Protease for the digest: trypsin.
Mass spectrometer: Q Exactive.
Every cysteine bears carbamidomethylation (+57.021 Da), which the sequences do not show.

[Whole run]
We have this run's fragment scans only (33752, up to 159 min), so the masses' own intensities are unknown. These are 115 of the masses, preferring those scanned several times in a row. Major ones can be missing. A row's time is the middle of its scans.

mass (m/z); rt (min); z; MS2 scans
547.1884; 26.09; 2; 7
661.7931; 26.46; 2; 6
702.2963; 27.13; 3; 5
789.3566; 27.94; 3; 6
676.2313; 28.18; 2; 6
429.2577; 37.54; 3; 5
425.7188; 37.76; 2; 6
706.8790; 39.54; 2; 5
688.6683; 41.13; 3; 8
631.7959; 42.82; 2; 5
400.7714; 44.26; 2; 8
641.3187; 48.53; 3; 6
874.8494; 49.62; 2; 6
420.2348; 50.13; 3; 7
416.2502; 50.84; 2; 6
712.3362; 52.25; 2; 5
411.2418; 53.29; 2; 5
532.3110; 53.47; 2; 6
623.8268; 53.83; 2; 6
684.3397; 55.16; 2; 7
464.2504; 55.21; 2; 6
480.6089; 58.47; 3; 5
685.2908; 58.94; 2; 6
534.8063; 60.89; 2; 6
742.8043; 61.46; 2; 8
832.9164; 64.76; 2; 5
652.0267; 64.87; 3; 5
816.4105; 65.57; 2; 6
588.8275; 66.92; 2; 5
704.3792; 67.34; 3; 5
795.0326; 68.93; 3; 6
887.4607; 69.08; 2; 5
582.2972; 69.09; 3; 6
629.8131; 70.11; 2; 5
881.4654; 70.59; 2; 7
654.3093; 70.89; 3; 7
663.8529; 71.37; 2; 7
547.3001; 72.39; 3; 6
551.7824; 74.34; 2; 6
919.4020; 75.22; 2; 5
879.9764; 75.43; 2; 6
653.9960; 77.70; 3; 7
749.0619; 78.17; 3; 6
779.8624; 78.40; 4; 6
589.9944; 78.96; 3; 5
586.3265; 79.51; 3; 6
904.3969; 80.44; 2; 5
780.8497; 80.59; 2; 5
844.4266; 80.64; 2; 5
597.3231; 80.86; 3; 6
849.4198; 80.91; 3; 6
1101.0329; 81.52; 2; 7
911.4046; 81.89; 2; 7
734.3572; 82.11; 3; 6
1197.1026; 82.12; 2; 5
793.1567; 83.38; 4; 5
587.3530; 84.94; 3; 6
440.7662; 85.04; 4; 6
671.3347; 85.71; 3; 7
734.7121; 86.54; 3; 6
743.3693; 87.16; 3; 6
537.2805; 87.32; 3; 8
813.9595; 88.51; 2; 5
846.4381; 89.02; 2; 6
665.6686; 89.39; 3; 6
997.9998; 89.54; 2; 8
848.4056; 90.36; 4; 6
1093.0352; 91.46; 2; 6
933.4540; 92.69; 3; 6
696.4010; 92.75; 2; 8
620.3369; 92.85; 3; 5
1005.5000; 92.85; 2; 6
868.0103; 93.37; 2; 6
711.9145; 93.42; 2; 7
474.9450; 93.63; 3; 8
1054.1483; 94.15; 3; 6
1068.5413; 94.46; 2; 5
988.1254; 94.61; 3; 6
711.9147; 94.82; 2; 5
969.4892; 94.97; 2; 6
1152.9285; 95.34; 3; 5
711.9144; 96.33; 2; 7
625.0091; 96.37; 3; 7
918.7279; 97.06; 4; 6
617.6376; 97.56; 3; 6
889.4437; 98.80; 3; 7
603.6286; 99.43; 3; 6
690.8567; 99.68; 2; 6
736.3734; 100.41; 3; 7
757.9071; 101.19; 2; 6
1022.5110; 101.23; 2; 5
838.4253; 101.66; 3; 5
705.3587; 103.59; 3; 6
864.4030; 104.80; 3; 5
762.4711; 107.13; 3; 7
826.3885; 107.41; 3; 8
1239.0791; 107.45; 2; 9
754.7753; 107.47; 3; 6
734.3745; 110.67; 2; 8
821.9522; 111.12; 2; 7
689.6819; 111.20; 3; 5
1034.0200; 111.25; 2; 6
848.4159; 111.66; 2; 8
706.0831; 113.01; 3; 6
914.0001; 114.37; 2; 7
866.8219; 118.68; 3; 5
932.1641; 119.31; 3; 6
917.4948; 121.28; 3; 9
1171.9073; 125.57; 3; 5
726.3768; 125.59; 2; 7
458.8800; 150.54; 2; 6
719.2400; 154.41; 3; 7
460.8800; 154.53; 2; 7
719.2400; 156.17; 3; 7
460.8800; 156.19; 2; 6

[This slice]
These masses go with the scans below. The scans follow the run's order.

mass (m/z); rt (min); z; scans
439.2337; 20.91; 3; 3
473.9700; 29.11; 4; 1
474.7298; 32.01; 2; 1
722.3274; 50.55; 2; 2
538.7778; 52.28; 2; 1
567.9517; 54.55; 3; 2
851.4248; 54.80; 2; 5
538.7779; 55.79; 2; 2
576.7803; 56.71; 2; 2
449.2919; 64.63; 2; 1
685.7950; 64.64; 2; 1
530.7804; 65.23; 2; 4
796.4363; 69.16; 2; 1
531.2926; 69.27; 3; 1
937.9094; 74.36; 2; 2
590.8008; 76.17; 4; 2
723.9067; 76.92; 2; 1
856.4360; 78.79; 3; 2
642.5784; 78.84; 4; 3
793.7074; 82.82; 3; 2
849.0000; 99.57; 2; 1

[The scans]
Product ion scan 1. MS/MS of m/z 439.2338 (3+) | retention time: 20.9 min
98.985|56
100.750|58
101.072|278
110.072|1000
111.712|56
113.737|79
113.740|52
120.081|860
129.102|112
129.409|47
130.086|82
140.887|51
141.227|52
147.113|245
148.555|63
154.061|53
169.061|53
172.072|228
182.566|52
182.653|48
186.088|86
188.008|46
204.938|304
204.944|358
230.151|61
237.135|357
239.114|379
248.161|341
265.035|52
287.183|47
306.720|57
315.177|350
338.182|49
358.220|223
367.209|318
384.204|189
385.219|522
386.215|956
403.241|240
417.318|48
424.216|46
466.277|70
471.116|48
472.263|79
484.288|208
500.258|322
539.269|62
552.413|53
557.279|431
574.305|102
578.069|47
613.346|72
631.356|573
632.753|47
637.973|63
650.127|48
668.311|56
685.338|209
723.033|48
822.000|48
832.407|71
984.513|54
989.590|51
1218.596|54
Identified fragments: 147.113 is y1, 248.161 is y2, 385.219 is y3, 484.288 is y4, 631.356 is y5, 315.177 is b3, 386.215 is b4, 500.258 is b5, 557.279 is b6, 685.338 is b7, 832.407 is b8, 129.102 is y1-H2O, 130.086 is y1-NH3, 230.151 is y2-H2O, 367.209 is y3-H2O, 466.277 is y4-H2O, 613.346 is y5-H2O, 539.269 is b6-H2O, 668.311 is b7-NH3, 287.183 is a3, 358.220 is a4, 472.263 is a5, 172.072 is internal NG, 186.088 is internal AN, 237.135 is internal VH, 239.114 is internal HT, 338.182 is internal VHT, 384.204 is internal FVH, 101.072 is immonium Q, 110.072 is immonium H, 120.081 is immonium F
Proposed peptide: RGTANGQFVHTK
Match confidence: near certain
Alternatives: none close

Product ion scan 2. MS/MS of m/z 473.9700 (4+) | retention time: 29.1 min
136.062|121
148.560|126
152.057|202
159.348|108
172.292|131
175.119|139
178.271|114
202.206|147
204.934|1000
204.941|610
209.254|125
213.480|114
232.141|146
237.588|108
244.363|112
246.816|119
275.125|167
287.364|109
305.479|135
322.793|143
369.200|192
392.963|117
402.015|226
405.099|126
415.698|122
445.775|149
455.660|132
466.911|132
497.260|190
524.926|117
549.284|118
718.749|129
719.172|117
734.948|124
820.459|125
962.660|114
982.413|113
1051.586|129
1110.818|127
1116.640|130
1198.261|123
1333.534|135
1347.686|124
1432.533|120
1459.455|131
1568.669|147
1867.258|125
Identified fragments: 175.119 is y1, 232.141 is y2, 369.200 is y3, 497.260 is y4, 275.125 is b2
Proposed peptide: HHFEDRENSMIQHGR
Match confidence: very likely
Alternatives: none close

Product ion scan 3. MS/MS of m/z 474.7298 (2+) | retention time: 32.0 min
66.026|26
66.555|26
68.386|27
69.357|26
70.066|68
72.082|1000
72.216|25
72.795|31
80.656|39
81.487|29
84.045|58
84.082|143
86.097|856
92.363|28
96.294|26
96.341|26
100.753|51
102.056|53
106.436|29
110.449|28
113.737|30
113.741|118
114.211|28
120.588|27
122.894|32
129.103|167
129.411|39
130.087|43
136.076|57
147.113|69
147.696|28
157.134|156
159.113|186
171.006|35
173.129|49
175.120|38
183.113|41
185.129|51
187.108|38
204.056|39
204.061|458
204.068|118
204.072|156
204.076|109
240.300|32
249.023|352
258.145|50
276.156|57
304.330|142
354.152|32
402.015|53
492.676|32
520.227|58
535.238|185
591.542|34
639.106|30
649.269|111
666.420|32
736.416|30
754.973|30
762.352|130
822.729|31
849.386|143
Identified fragments: 147.113 is y1, 276.156 is y2, 520.227 is y4, 649.269 is y5, 762.352 is y6, 849.386 is y7, 187.108 is b2, 129.103 is y1-H2O, 130.087 is y1-NH3, 258.145 is y2-H2O, 159.113 is a2, 72.082 is immonium V, 84.045 is immonium E-H2O, 84.082 is immonium K-NH3, 86.097 is immonium L/I, 102.056 is immonium E
Proposed peptide: VSIEDEEK
Match confidence: near certain
Alternatives: none close

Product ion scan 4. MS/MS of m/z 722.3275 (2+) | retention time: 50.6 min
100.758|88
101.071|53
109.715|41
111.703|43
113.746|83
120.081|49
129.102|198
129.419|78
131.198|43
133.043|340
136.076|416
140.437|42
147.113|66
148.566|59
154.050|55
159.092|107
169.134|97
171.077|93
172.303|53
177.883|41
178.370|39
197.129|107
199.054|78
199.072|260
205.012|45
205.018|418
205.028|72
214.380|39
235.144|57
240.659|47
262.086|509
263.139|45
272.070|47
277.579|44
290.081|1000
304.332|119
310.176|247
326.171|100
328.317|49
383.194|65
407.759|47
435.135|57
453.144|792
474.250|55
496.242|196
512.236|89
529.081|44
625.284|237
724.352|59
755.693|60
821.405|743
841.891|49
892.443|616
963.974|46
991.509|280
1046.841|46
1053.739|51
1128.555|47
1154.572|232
Identified fragments: 147.113 is y1, 310.176 is y2, 496.242 is y4, 625.284 is y5, 724.352 is y6, 821.405 is y7, 892.443 is y8, 991.509 is y9, 1154.572 is y10, 290.081 is b2, 453.144 is b3, 129.102 is y1-H2O, 272.070 is b2-H2O, 435.135 is b3-H2O, 133.043 is a1, 262.086 is a2, 169.134 is internal PV-CO, 197.129 is internal PV, 235.144 is internal YV-CO, 263.139 is internal YV, 326.171 is internal PVE, 383.194 is internal PVEG, 512.236 is internal PVEGE, 136.076 is immonium Y
Proposed peptide: CEYVAPVEGEYK
Match confidence: near certain
Alternatives: none close

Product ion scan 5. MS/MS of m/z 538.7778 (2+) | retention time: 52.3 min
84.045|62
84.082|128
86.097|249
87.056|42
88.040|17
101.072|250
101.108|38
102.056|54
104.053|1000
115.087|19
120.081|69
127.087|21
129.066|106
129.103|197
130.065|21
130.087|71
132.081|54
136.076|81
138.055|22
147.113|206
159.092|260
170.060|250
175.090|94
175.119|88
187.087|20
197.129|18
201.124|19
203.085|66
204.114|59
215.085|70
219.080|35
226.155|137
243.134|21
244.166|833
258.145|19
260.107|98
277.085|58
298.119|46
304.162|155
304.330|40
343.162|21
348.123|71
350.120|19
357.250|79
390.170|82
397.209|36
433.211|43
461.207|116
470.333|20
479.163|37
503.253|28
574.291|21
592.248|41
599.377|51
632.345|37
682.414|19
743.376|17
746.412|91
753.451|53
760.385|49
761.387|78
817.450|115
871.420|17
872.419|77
Identified fragments: 147.113 is y1, 244.166 is y2, 357.250 is y3, 470.333 is y4, 599.377 is y5, 746.412 is y6, 817.450 is y7, 129.066 is b2, 260.107 is b3, 129.103 is y1-H2O, 130.087 is y1-NH3, 226.155 is y2-H2O, 682.414 is y6-CH4SO, 753.451 is y7-CH4SO, 101.072 is a2, 175.090 is internal AM-CO, 203.085 is internal AM, 219.080 is internal AM[+15.9949], 243.134 is internal EI, 277.085 is internal M[+15.9949]E, 348.123 is internal AM[+15.9949]E, 350.120 is internal MAM[+15.9949], 390.170 is internal M[+15.9949]EI, 461.207 is internal AM[+15.9949]EI, 479.163 is internal MAM[+15.9949]E, 503.253 is internal M[+15.9949]EII, 84.045 is immonium E-H2O, 84.082 is immonium K-NH3, 86.097 is immonium L/I, 101.108 is immonium K, 102.056 is immonium E, 104.053 is immonium M
Proposed peptide: GAMAM[+15.9949]EIIPK
Match confidence: near certain
Alternatives: none close

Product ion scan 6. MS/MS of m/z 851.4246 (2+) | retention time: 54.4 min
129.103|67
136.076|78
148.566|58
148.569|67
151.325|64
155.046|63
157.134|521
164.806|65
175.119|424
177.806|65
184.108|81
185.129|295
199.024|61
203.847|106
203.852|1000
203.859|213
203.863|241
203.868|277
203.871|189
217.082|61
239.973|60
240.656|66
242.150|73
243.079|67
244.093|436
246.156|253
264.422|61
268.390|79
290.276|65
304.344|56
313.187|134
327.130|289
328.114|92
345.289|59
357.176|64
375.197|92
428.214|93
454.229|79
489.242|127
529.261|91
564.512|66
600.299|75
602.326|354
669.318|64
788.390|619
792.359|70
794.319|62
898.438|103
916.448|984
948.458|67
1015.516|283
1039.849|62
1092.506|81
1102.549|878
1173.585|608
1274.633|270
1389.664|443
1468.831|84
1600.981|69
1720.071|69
Identified fragments: 175.119 is y1, 246.156 is y2, 375.197 is y3, 489.242 is y4, 602.326 is y5, 788.390 is y7, 916.448 is y8, 1015.516 is y9, 1102.549 is y10, 1173.585 is y11, 1274.633 is y12, 1389.664 is y13, 185.129 is b2, 313.187 is b3, 428.214 is b4, 529.261 is b5, 600.299 is b6, 898.438 is y8-H2O, 669.318 is b7-H2O, 157.134 is a2, 217.082 is internal DT, 242.150 is internal LQ, 244.093 is internal QD, 357.176 is internal LQD
Proposed peptide: ALQDTASVQGELNEAR
Match confidence: near certain
Alternatives: none close

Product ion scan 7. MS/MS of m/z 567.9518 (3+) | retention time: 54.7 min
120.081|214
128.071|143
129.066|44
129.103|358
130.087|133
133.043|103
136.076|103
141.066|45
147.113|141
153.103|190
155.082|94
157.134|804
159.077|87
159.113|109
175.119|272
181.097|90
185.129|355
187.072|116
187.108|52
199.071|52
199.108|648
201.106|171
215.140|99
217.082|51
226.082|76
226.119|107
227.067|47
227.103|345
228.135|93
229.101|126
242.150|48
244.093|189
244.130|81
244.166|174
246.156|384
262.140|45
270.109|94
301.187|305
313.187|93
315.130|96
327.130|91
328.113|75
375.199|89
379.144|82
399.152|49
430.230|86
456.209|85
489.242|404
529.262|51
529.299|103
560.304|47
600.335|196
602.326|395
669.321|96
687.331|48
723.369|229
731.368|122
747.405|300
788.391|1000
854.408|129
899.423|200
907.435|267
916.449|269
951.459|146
The same neutral mass as scan 6, at another charge and at about the same time. Recurring here: that scan's b5, y1, y2, y3, y4, y5, y7 and y8.
Identified fragments: 175.119 is y1, 246.156 is y2, 375.199 is y3, 489.242 is y4, 602.326 is y5, 731.368 is y6, 788.391 is y7, 916.449 is y8, 185.129 is b2, 313.187 is b3, 529.262 is b5, 687.331 is b7, 899.423 is y8-NH3, 669.321 is b7-H2O, 157.134 is a2, 141.066 is internal AS-H2O, 159.077 is internal AS, 159.113 is internal SV-CO, 187.072 is internal GE, 187.108 is internal SV, 199.071 is internal DT-H2O, 217.082 is internal DT, 228.135 is internal VQ, 242.150 is internal LQ, 244.093 is internal QD, 315.130 is internal QGE
Proposed peptide: ALQDTASVQGELNEAR
Match confidence: near certain
Alternatives: none close

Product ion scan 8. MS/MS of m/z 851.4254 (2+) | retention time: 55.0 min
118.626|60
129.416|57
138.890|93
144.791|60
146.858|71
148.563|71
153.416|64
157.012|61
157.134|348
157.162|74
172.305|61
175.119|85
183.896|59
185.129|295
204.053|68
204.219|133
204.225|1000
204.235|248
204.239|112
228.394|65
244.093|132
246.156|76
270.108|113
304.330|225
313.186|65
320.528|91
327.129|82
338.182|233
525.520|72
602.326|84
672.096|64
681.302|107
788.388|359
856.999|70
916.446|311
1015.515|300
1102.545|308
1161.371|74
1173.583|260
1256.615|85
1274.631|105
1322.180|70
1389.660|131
The same precursor as scan 6. Shared peaks include that scan's y5, y7, y8, y9, y10, y11, y12 and y13.
Identified fragments: 175.119 is y1, 246.156 is y2, 602.326 is y5, 788.388 is y7, 916.446 is y8, 1015.515 is y9, 1102.545 is y10, 1173.583 is y11, 1274.631 is y12, 1389.660 is y13, 185.129 is b2, 313.186 is b3, 1256.615 is y12-H2O, 157.134 is a2, 244.093 is internal QD
Proposed peptide: ALQDTASVQGELNEAR
Match confidence: near certain
Alternatives: none close

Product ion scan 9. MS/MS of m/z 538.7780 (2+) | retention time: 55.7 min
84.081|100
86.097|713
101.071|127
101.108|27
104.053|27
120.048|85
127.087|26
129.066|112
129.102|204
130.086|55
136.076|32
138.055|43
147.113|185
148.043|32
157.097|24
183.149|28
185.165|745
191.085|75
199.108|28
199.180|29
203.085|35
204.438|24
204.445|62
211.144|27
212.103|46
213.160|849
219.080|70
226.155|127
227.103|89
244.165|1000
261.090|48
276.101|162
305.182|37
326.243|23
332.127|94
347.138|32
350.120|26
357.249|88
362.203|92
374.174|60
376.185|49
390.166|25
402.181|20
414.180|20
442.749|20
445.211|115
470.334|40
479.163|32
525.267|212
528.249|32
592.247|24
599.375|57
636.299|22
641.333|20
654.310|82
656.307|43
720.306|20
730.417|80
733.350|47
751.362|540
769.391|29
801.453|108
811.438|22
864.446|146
Same precursor as scan 5, but 3 min later. A modification may sit on another residue here, which would move the fragments between the two sites. Recurring here: that scan's b2, y1, y2, y3, y4 and y5.
Identified fragments: 147.113 is y1, 244.165 is y2, 357.249 is y3, 470.334 is y4, 599.375 is y5, 730.417 is y6, 801.453 is y7, 129.066 is b2, 276.101 is b3, 347.138 is b4, 720.306 is b7, 129.102 is y1-H2O, 130.086 is y1-NH3, 226.155 is y2-H2O, 212.103 is b3-CH4SO, 414.180 is b5-CH4SO, 656.307 is b7-CH4SO, 769.391 is b8-CH4SO, 101.071 is a2, 332.127 is internal AME, 350.120 is internal M[+15.9949]AM, 374.174 is internal MEI, 445.211 is internal AMEI, 479.163 is internal M[+15.9949]AME, 84.081 is immonium K-NH3, 86.097 is immonium L/I, 101.108 is immonium K, 104.053 is immonium M
Proposed peptide: GAM[+15.9949]AMEIIPK
Match confidence: near certain
Alternatives: none close

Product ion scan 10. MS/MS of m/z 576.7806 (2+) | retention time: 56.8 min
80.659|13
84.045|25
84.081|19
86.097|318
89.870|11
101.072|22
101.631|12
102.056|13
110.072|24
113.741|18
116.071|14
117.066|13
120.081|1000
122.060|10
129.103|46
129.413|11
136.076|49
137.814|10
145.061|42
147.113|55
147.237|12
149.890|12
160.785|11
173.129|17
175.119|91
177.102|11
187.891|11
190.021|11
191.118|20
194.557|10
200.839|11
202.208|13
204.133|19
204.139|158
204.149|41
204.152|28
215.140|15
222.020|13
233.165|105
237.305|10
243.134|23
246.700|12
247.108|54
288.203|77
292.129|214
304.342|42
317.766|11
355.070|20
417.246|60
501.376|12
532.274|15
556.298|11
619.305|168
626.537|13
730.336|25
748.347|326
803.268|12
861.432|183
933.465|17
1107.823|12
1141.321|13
Identified fragments: 175.119 is y1, 288.203 is y2, 417.246 is y3, 532.274 is y4, 619.305 is y5, 748.347 is y6, 861.432 is y7, 145.061 is b2, 292.129 is b3, 730.336 is y6-H2O, 117.066 is a2, 215.140 is internal IE-CO, 243.134 is internal IE, 84.045 is immonium E-H2O, 86.097 is immonium L/I, 102.056 is immonium E, 120.081 is immonium F
Proposed peptide: SGFIESDELR
Match confidence: near certain
Alternatives: none close

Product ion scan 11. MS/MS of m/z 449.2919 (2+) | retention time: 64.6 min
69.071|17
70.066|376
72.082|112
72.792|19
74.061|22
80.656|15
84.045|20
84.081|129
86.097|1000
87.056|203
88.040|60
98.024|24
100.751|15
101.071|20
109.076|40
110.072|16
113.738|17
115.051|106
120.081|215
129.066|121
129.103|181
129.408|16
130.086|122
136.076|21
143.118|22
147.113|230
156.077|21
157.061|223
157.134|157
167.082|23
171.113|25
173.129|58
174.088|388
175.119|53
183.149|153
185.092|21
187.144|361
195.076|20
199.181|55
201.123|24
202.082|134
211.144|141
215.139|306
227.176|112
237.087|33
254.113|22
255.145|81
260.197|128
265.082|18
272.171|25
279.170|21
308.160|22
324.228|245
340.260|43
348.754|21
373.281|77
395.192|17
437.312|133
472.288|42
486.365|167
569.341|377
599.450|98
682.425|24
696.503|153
Identified fragments: 147.113 is y1, 260.197 is y2, 373.281 is y3, 486.365 is y4, 599.450 is y5, 696.503 is y6, 348.754 is y6 2+, 202.082 is b2, 129.103 is y1-H2O, 130.086 is y1-NH3, 395.192 is b4-NH3, 87.056 is a1, 174.088 is a2, 167.082 is internal SP-H2O, 183.149 is internal PI-CO, 185.092 is internal SP, 199.181 is internal IL-CO, 211.144 is internal PI, 227.176 is internal IL, 324.228 is internal PIL, 340.260 is internal ILI, 437.312 is internal PILI, 70.066 is immonium P, 84.081 is immonium K-NH3, 86.097 is immonium L/I
Proposed peptide: NSPILILK
Match confidence: very likely
Alternatives: none close

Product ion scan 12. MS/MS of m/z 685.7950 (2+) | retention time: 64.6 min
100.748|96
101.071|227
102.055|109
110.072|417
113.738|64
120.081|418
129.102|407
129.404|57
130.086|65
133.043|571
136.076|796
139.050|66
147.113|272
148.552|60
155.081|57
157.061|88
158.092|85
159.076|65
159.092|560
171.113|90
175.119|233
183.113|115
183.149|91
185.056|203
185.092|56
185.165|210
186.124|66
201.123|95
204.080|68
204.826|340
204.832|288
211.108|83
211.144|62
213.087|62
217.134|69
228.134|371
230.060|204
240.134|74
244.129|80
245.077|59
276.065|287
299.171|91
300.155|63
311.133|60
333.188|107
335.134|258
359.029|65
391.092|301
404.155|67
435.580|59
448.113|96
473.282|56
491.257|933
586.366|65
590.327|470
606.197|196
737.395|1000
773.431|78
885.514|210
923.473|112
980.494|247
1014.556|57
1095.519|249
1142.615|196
Identified fragments: no assignments
Proposed peptide: not identified

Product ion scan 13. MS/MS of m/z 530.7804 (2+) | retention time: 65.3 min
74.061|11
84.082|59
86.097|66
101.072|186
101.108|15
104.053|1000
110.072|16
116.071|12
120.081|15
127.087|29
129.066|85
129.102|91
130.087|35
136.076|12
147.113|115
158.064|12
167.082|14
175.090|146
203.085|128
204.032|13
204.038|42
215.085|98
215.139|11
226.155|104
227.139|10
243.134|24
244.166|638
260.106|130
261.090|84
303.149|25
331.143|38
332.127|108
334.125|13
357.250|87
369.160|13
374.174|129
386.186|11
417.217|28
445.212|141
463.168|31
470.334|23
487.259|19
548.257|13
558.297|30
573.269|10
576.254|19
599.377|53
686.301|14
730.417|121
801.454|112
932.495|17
Relative to scan 5, this peptide measures about 15.99 Da lighter. The peaks in common include that scan's b2, b3, y1, y2, y3, y4 and y5. Shifted by that mass: that scan's y6 to 730.417, y7 to 801.454.
Identified fragments: 147.113 is y1, 244.166 is y2, 357.250 is y3, 470.334 is y4, 599.377 is y5, 730.417 is y6, 801.454 is y7, 932.495 is y8, 129.066 is b2, 260.106 is b3, 331.143 is b4, 129.102 is y1-H2O, 130.087 is y1-NH3, 226.155 is y2-H2O, 227.139 is y2-NH3, 686.301 is b7-H2O, 101.072 is a2, 303.149 is a4, 175.090 is internal AM-CO, 203.085 is internal AM, 215.139 is internal EI-CO, 243.134 is internal EI, 261.090 is internal ME, 332.127 is internal AME, 334.125 is internal MAM, 374.174 is internal MEI, 445.212 is internal AMEI, 463.168 is internal MAME, 487.259 is internal MEII, 84.082 is immonium K-NH3, 86.097 is immonium L/I, 101.108 is immonium K, 104.053 is immonium M
Proposed peptide: GAMAMEIIPK
Match confidence: near certain
Alternatives: none close

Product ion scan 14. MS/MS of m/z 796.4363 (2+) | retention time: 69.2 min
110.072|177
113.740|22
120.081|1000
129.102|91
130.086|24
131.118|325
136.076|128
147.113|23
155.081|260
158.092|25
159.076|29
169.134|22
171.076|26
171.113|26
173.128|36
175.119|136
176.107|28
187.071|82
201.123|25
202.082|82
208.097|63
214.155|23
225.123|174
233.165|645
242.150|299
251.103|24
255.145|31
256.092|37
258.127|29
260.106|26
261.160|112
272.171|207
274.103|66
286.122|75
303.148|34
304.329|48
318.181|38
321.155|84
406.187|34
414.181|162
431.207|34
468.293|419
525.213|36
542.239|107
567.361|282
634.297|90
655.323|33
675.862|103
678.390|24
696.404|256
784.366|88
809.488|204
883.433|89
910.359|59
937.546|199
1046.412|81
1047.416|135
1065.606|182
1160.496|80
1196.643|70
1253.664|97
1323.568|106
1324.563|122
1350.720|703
Identified fragments: 175.119 is y1, 272.171 is y2, 468.293 is y4, 567.361 is y5, 696.404 is y6, 809.488 is y7, 937.546 is y8, 1065.606 is y9, 1196.643 is y10, 1253.664 is y11, 1350.720 is y12, 675.862 is y12 2+, 242.150 is b2, 655.323 is b6, 158.092 is y1-NH3, 255.145 is y2-NH3, 678.390 is y6-H2O, 225.123 is b2-NH3, 214.155 is a2, 155.081 is internal PG, 260.106 is internal MQ, 286.122 is internal PGM, 414.181 is internal QPGM, 542.239 is internal PGMQQ
Proposed peptide: IQPGMQQLEVPVPR
Match confidence: near certain
Alternatives: none close
Probably co-isolated: FIGESLNSNVYLHCDVEACR (3+), giving 261.160 is b2, 318.181 is b3, 406.187 is y3, 634.297 is y5, 1046.412 is y8

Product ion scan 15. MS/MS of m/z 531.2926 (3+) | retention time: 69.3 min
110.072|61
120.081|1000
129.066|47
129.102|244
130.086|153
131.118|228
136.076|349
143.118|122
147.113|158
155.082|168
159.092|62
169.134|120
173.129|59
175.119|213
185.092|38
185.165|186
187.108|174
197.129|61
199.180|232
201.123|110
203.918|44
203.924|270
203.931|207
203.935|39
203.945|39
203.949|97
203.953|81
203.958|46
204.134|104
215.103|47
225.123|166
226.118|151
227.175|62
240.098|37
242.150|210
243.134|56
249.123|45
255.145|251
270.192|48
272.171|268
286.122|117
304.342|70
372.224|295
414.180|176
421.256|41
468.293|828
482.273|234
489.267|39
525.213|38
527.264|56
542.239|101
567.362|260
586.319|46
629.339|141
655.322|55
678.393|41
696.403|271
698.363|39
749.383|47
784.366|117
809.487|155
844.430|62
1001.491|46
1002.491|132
The same neutral mass as scan 14, in a different charge state and at about the same time. Recurring here: that scan's b2, b6, y1, y2, y4, y5, y6 and y7.
Identified fragments: 175.119 is y1, 272.171 is y2, 468.293 is y4, 567.362 is y5, 696.403 is y6, 809.487 is y7, 242.150 is b2, 527.264 is b5, 655.322 is b6, 255.145 is y2-NH3, 678.393 is y6-H2O, 225.123 is b2-NH3, 286.122 is internal PGM, 414.180 is internal QPGM, 542.239 is internal PGMQQ
Proposed peptide: IQPGMQQLEVPVPR
Match confidence: near certain
Alternatives: none close

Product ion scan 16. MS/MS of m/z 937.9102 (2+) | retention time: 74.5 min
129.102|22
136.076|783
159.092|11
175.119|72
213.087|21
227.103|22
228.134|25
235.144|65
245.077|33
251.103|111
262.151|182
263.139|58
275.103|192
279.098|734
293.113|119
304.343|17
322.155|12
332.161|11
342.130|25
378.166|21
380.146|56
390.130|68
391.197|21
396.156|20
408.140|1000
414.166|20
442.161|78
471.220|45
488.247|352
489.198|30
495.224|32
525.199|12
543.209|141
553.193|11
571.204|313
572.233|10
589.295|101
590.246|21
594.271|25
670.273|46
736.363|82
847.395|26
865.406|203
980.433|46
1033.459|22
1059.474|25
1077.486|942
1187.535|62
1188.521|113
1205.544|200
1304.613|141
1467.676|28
Identified fragments: 175.119 is y1, 262.151 is y2, 391.197 is y3, 488.247 is y4, 589.295 is y5, 736.363 is y6, 865.406 is y7, 980.433 is y8, 1077.486 is y9, 1205.544 is y10, 1304.613 is y11, 1467.676 is y12, 293.113 is b2, 408.140 is b3, 571.204 is b4, 670.273 is b5, 471.220 is y4-NH3, 847.395 is y7-H2O, 1059.474 is y9-H2O, 1187.535 is y10-H2O, 1188.521 is y10-NH3, 594.271 is y10-H2O 2+, 275.103 is b2-H2O, 390.130 is b3-H2O, 553.193 is b4-H2O, 380.146 is a3, 543.209 is a4, 213.087 is internal PD, 227.103 is internal PE, 228.134 is internal VQ, 235.144 is internal YV-CO, 245.077 is internal DE, 251.103 is internal YD-CO, 263.139 is internal YV, 279.098 is internal YD, 342.130 is internal PDE, 378.166 is internal DYV, 442.161 is internal YDY, 489.198 is internal PDEF, 590.246 is internal PDEFT, 136.076 is immonium Y
Proposed peptide: [+42.0106]-SYDYVQPDEFTPESR
Match confidence: near certain
Alternatives: none close

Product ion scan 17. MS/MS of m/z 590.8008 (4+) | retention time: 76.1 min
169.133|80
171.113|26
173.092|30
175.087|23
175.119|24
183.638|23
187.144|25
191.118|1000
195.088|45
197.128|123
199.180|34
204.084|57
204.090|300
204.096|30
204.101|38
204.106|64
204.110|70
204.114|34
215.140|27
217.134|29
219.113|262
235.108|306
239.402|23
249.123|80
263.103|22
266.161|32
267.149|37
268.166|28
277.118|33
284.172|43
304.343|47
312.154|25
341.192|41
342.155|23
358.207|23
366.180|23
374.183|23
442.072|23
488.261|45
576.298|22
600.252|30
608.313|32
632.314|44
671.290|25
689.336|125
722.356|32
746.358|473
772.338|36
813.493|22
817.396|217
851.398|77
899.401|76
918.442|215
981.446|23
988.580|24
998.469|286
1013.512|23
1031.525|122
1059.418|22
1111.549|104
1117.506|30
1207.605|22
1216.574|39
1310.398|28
Identified fragments: 284.172 is y2, 341.192 is y3, 488.261 is y4, 632.314 is y6, 689.336 is y7, 746.358 is y8, 817.396 is y9, 918.442 is y10, 1031.525 is y11, 219.113 is b2, 366.180 is b3, 722.356 is b6, 1117.506 is b10, 1216.574 is b11, 266.161 is y2-H2O, 1013.512 is y11-H2O, 899.401 is b8-NH3, 191.118 is a2, 171.113 is internal LG, 173.092 is internal TA, 187.144 is internal LT-CO, 195.088 is internal GH, 197.128 is internal LT-H2O, 215.140 is internal LT, 235.108 is internal SF, 249.123 is internal FE-CO, 277.118 is internal FE, 342.155 is internal FGH
Proposed peptide: AFFENLGHSNVILTAGGGSFGHK
Match confidence: near certain
Alternatives: none close

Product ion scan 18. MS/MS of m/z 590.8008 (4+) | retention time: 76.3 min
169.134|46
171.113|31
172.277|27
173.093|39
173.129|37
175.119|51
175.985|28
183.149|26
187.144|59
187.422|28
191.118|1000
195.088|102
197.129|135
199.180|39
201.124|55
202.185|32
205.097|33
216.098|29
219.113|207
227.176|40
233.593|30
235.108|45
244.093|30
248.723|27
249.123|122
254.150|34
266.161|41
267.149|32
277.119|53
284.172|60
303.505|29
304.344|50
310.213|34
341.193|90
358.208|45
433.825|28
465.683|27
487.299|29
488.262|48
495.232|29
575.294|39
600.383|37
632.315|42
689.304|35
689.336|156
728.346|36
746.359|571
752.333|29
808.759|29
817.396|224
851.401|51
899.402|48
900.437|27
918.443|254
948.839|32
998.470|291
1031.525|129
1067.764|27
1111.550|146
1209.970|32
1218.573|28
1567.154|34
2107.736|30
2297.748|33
The same precursor as scan 17 and at about the same time. Recurring here: scan 17's y3, y4, y6, y7, y8, y9, y10 and y11.
Identified fragments: 284.172 is y2, 341.193 is y3, 488.262 is y4, 575.294 is y5, 632.315 is y6, 689.336 is y7, 746.359 is y8, 817.396 is y9, 918.443 is y10, 1031.525 is y11, 219.113 is b2, 266.161 is y2-H2O, 728.346 is y8-H2O, 900.437 is y10-H2O, 899.402 is b8-NH3, 191.118 is a2, 171.113 is internal LG, 173.093 is internal TA, 195.088 is internal GH, 199.180 is internal IL-CO, 205.097 is internal FG, 216.098 is internal EN-CO, 227.176 is internal IL, 235.108 is internal SF, 244.093 is internal EN, 249.123 is internal FE-CO, 277.119 is internal FE
Proposed peptide: AFFENLGHSNVILTAGGGSFGHK
Match confidence: near certain
Alternatives: none close

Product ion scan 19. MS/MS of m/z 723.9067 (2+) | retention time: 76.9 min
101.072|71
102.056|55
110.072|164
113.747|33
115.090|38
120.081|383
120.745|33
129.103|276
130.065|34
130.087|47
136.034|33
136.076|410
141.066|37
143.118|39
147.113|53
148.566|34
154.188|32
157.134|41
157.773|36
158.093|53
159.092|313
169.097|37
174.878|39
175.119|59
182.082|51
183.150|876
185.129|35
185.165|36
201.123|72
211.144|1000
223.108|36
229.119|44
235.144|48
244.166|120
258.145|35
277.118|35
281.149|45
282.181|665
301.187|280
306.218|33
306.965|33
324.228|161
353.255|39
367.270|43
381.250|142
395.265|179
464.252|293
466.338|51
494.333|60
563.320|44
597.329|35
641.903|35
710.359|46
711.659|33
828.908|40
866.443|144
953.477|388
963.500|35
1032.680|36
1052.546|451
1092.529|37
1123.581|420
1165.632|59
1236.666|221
Identified fragments: 147.113 is y1, 244.166 is y2, 301.187 is y3, 464.252 is y4, 563.320 is y5, 866.443 is y8, 953.477 is y9, 1052.546 is y10, 1123.581 is y11, 1236.666 is y12, 211.144 is b2, 324.228 is b3, 395.265 is b4, 494.333 is b5, 129.103 is y1-H2O, 130.087 is y1-NH3, 306.218 is b3-H2O, 183.150 is a2, 367.270 is a4, 466.338 is a5, 157.134 is internal LA-CO, 185.129 is internal LA, 258.145 is internal AVS, 282.181 is internal PLA, 381.250 is internal PLAV, 136.076 is immonium Y
Proposed peptide: LPLAVSTMAVYGPK
Match confidence: near certain
Alternatives: none close

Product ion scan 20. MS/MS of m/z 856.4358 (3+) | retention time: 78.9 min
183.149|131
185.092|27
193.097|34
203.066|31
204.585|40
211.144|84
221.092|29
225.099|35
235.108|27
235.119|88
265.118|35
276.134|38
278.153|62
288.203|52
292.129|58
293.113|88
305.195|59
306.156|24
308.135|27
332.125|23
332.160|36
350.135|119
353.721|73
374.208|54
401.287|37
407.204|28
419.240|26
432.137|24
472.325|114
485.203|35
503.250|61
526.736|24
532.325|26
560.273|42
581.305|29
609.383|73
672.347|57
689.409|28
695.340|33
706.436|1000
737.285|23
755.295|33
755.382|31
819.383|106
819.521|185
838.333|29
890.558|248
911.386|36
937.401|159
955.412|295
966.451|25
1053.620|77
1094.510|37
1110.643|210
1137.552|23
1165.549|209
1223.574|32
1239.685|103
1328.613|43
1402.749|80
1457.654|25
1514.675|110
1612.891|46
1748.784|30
Identified fragments: 288.203 is y2, 401.287 is y3, 472.325 is y4, 609.383 is y5, 305.195 is y5 2+, 706.436 is y6, 353.721 is y6 2+, 819.521 is y7, 890.558 is y8, 1053.620 is y9, 1110.643 is y10, 1239.685 is y11, 1402.749 is y12, 1612.891 is y14, 203.066 is b2, 432.137 is b5, 755.295 is b8, 955.412 is b10, 526.736 is b11 2+, 1165.549 is b12, 1328.613 is b13, 1457.654 is b14, 1514.675 is b15, 1748.784 is b17, 689.409 is y6-NH3, 737.285 is b8-H2O, 838.333 is b9-H2O, 937.401 is b10-H2O, 1137.552 is a12, 183.149 is internal PI-CO, 193.097 is internal GY-CO, 211.144 is internal PI, 221.092 is internal GY, 225.099 is internal SH, 235.108 is internal YA, 235.119 is internal PH, 265.118 is internal YE-CO, 292.129 is internal GYA, 293.113 is internal YE, 306.156 is internal PHA, 332.125 is internal YEG-H2O, 350.135 is internal YEG, 374.208 is internal PIY, 419.240 is internal ALPH, 503.250 is internal PIYE, 532.325 is internal PHAIL, 560.273 is internal PIYEG
Proposed peptide: DSGDGVSHTVPIYEGYALPHAILR
Match confidence: toss-up
Alternatives: DSGDGVSHTVPIYEGYALPHAIIR [toss-up]

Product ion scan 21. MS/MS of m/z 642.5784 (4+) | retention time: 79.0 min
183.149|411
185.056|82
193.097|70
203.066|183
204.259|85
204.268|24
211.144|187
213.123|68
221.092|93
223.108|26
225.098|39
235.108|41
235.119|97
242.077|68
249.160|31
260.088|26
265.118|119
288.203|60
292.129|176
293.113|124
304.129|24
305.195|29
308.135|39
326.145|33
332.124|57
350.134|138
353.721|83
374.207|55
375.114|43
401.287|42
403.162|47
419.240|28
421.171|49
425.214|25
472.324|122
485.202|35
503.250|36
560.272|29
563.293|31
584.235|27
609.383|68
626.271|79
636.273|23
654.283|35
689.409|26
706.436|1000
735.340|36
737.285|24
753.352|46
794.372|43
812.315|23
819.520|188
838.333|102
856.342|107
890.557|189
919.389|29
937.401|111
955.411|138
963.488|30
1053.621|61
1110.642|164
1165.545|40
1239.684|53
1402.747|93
Identified fragments: 288.203 is y2, 401.287 is y3, 472.324 is y4, 609.383 is y5, 305.195 is y5 2+, 706.436 is y6, 353.721 is y6 2+, 819.520 is y7, 890.557 is y8, 1053.621 is y9, 1110.642 is y10, 1239.684 is y11, 1402.747 is y12, 203.066 is b2, 260.088 is b3, 375.114 is b4, 856.342 is b9, 955.411 is b10, 1165.545 is b12, 689.409 is y6-NH3, 185.056 is b2-H2O, 242.077 is b3-H2O, 737.285 is b8-H2O, 838.333 is b9-H2O, 937.401 is b10-H2O, 183.149 is internal PI-CO, 193.097 is internal GY-CO, 211.144 is internal PI, 221.092 is internal GY, 225.098 is internal SH, 235.108 is internal YA, 235.119 is internal PH, 265.118 is internal YE-CO, 292.129 is internal GYA, 293.113 is internal YE, 308.135 is internal SHT-H2O, 326.145 is internal SHT, 332.124 is internal YEG-H2O, 350.134 is internal YEG, 374.207 is internal PIY, 419.240 is internal ALPH, 421.171 is internal EGYA, 425.214 is internal VSHT, 503.250 is internal PIYE, 560.272 is internal PIYEG
Proposed peptide: DSGDGVSHTVPIYEGYALPHAILR
Match confidence: toss-up
Alternatives: DSGDGVSHTVPIYEGYALPHAIIR [toss-up]

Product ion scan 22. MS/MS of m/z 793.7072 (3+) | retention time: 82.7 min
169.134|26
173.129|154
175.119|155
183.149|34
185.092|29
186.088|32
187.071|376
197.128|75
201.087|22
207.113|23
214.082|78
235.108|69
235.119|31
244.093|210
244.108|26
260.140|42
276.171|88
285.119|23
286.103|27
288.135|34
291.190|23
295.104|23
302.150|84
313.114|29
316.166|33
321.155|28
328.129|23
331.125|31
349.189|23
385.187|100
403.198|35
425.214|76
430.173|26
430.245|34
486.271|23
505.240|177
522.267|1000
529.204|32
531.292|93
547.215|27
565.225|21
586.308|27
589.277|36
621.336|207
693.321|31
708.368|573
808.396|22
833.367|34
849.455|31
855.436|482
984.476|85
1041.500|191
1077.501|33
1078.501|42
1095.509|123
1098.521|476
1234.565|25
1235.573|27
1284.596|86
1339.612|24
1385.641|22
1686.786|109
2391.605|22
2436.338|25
Identified fragments: 175.119 is y1, 425.214 is y3, 522.267 is y4, 621.336 is y5, 708.368 is y6, 855.436 is y7, 984.476 is y8, 1041.500 is y9, 1098.521 is y10, 1284.596 is y11, 1385.641 is y12, 1686.786 is y15, 187.071 is b2, 244.093 is b3, 331.125 is b4, 565.225 is b6, 693.321 is b7, 1095.509 is b11, 321.155 is y2-NH3, 505.240 is y4-NH3, 313.114 is b4-H2O, 547.215 is b6-H2O, 1077.501 is b11-H2O, 169.134 is internal VP-CO, 185.092 is internal PS, 197.128 is internal VP, 207.113 is internal SF-CO, 235.108 is internal SF, 244.108 is internal WG, 260.140 is internal TW-CO, 276.171 is internal FK, 288.135 is internal TW, 302.150 is internal PGF, 403.198 is internal PGFT, 430.173 is internal WGGE, 430.245 is internal FKPG, 589.277 is internal PGFTW, 1078.501 is b11-H2O 13C
Proposed peptide: GEGSSFKPGFTWGGEFSVPSYR
Match confidence: near certain
Alternatives: none close

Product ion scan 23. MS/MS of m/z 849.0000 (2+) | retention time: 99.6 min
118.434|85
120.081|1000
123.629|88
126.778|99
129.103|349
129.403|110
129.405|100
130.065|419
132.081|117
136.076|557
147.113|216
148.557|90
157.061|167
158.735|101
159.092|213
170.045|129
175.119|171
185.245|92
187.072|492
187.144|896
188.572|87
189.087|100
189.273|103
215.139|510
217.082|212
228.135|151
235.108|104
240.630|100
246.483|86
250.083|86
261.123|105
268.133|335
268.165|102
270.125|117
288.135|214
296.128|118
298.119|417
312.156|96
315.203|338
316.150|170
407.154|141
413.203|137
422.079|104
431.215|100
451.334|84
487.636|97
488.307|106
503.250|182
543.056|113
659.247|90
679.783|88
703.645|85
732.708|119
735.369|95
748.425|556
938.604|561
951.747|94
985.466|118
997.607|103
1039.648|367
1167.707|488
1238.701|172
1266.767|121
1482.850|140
Identified fragments: 175.119 is y1, 938.604 is y8, 1039.648 is y9, 1167.707 is y10, 1266.767 is y11, 1482.850 is y13, 215.139 is b2, 431.215 is b4, 413.203 is b4-H2O, 187.144 is a2, 316.150 is internal SEV
Proposed peptide: TLSEVQTPILLVLDR
Match confidence: very likely
Alternatives: none close

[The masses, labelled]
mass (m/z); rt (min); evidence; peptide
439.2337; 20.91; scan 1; RGTANGQFVHTK
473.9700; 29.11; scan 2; HHFEDRENSMIQHGR
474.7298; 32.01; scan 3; VSIEDEEK
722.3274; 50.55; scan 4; CEYVAPVEGEYK
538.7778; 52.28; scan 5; GAMAM[+15.9949]EIIPK
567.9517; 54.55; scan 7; ALQDTASVQGELNEAR
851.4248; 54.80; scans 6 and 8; ALQDTASVQGELNEAR
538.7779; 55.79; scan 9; GAM[+15.9949]AMEIIPK
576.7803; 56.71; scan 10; SGFIESDELR
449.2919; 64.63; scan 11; NSPILILK
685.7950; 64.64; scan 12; not assigned
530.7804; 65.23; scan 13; GAMAMEIIPK
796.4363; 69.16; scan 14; IQPGMQQLEVPVPR
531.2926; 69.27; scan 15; IQPGMQQLEVPVPR
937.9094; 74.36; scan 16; [+42.0106]-SYDYVQPDEFTPESR
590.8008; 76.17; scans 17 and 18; AFFENLGHSNVILTAGGGSFGHK
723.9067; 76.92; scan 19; LPLAVSTMAVYGPK
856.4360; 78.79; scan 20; DSGDGVSHTVPIYEGYALPHAILR (I or L uncertain)
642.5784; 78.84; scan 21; DSGDGVSHTVPIYEGYALPHAILR (I or L uncertain)
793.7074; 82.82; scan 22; GEGSSFKPGFTWGGEFSVPSYR
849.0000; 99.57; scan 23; TLSEVQTPILLVLDR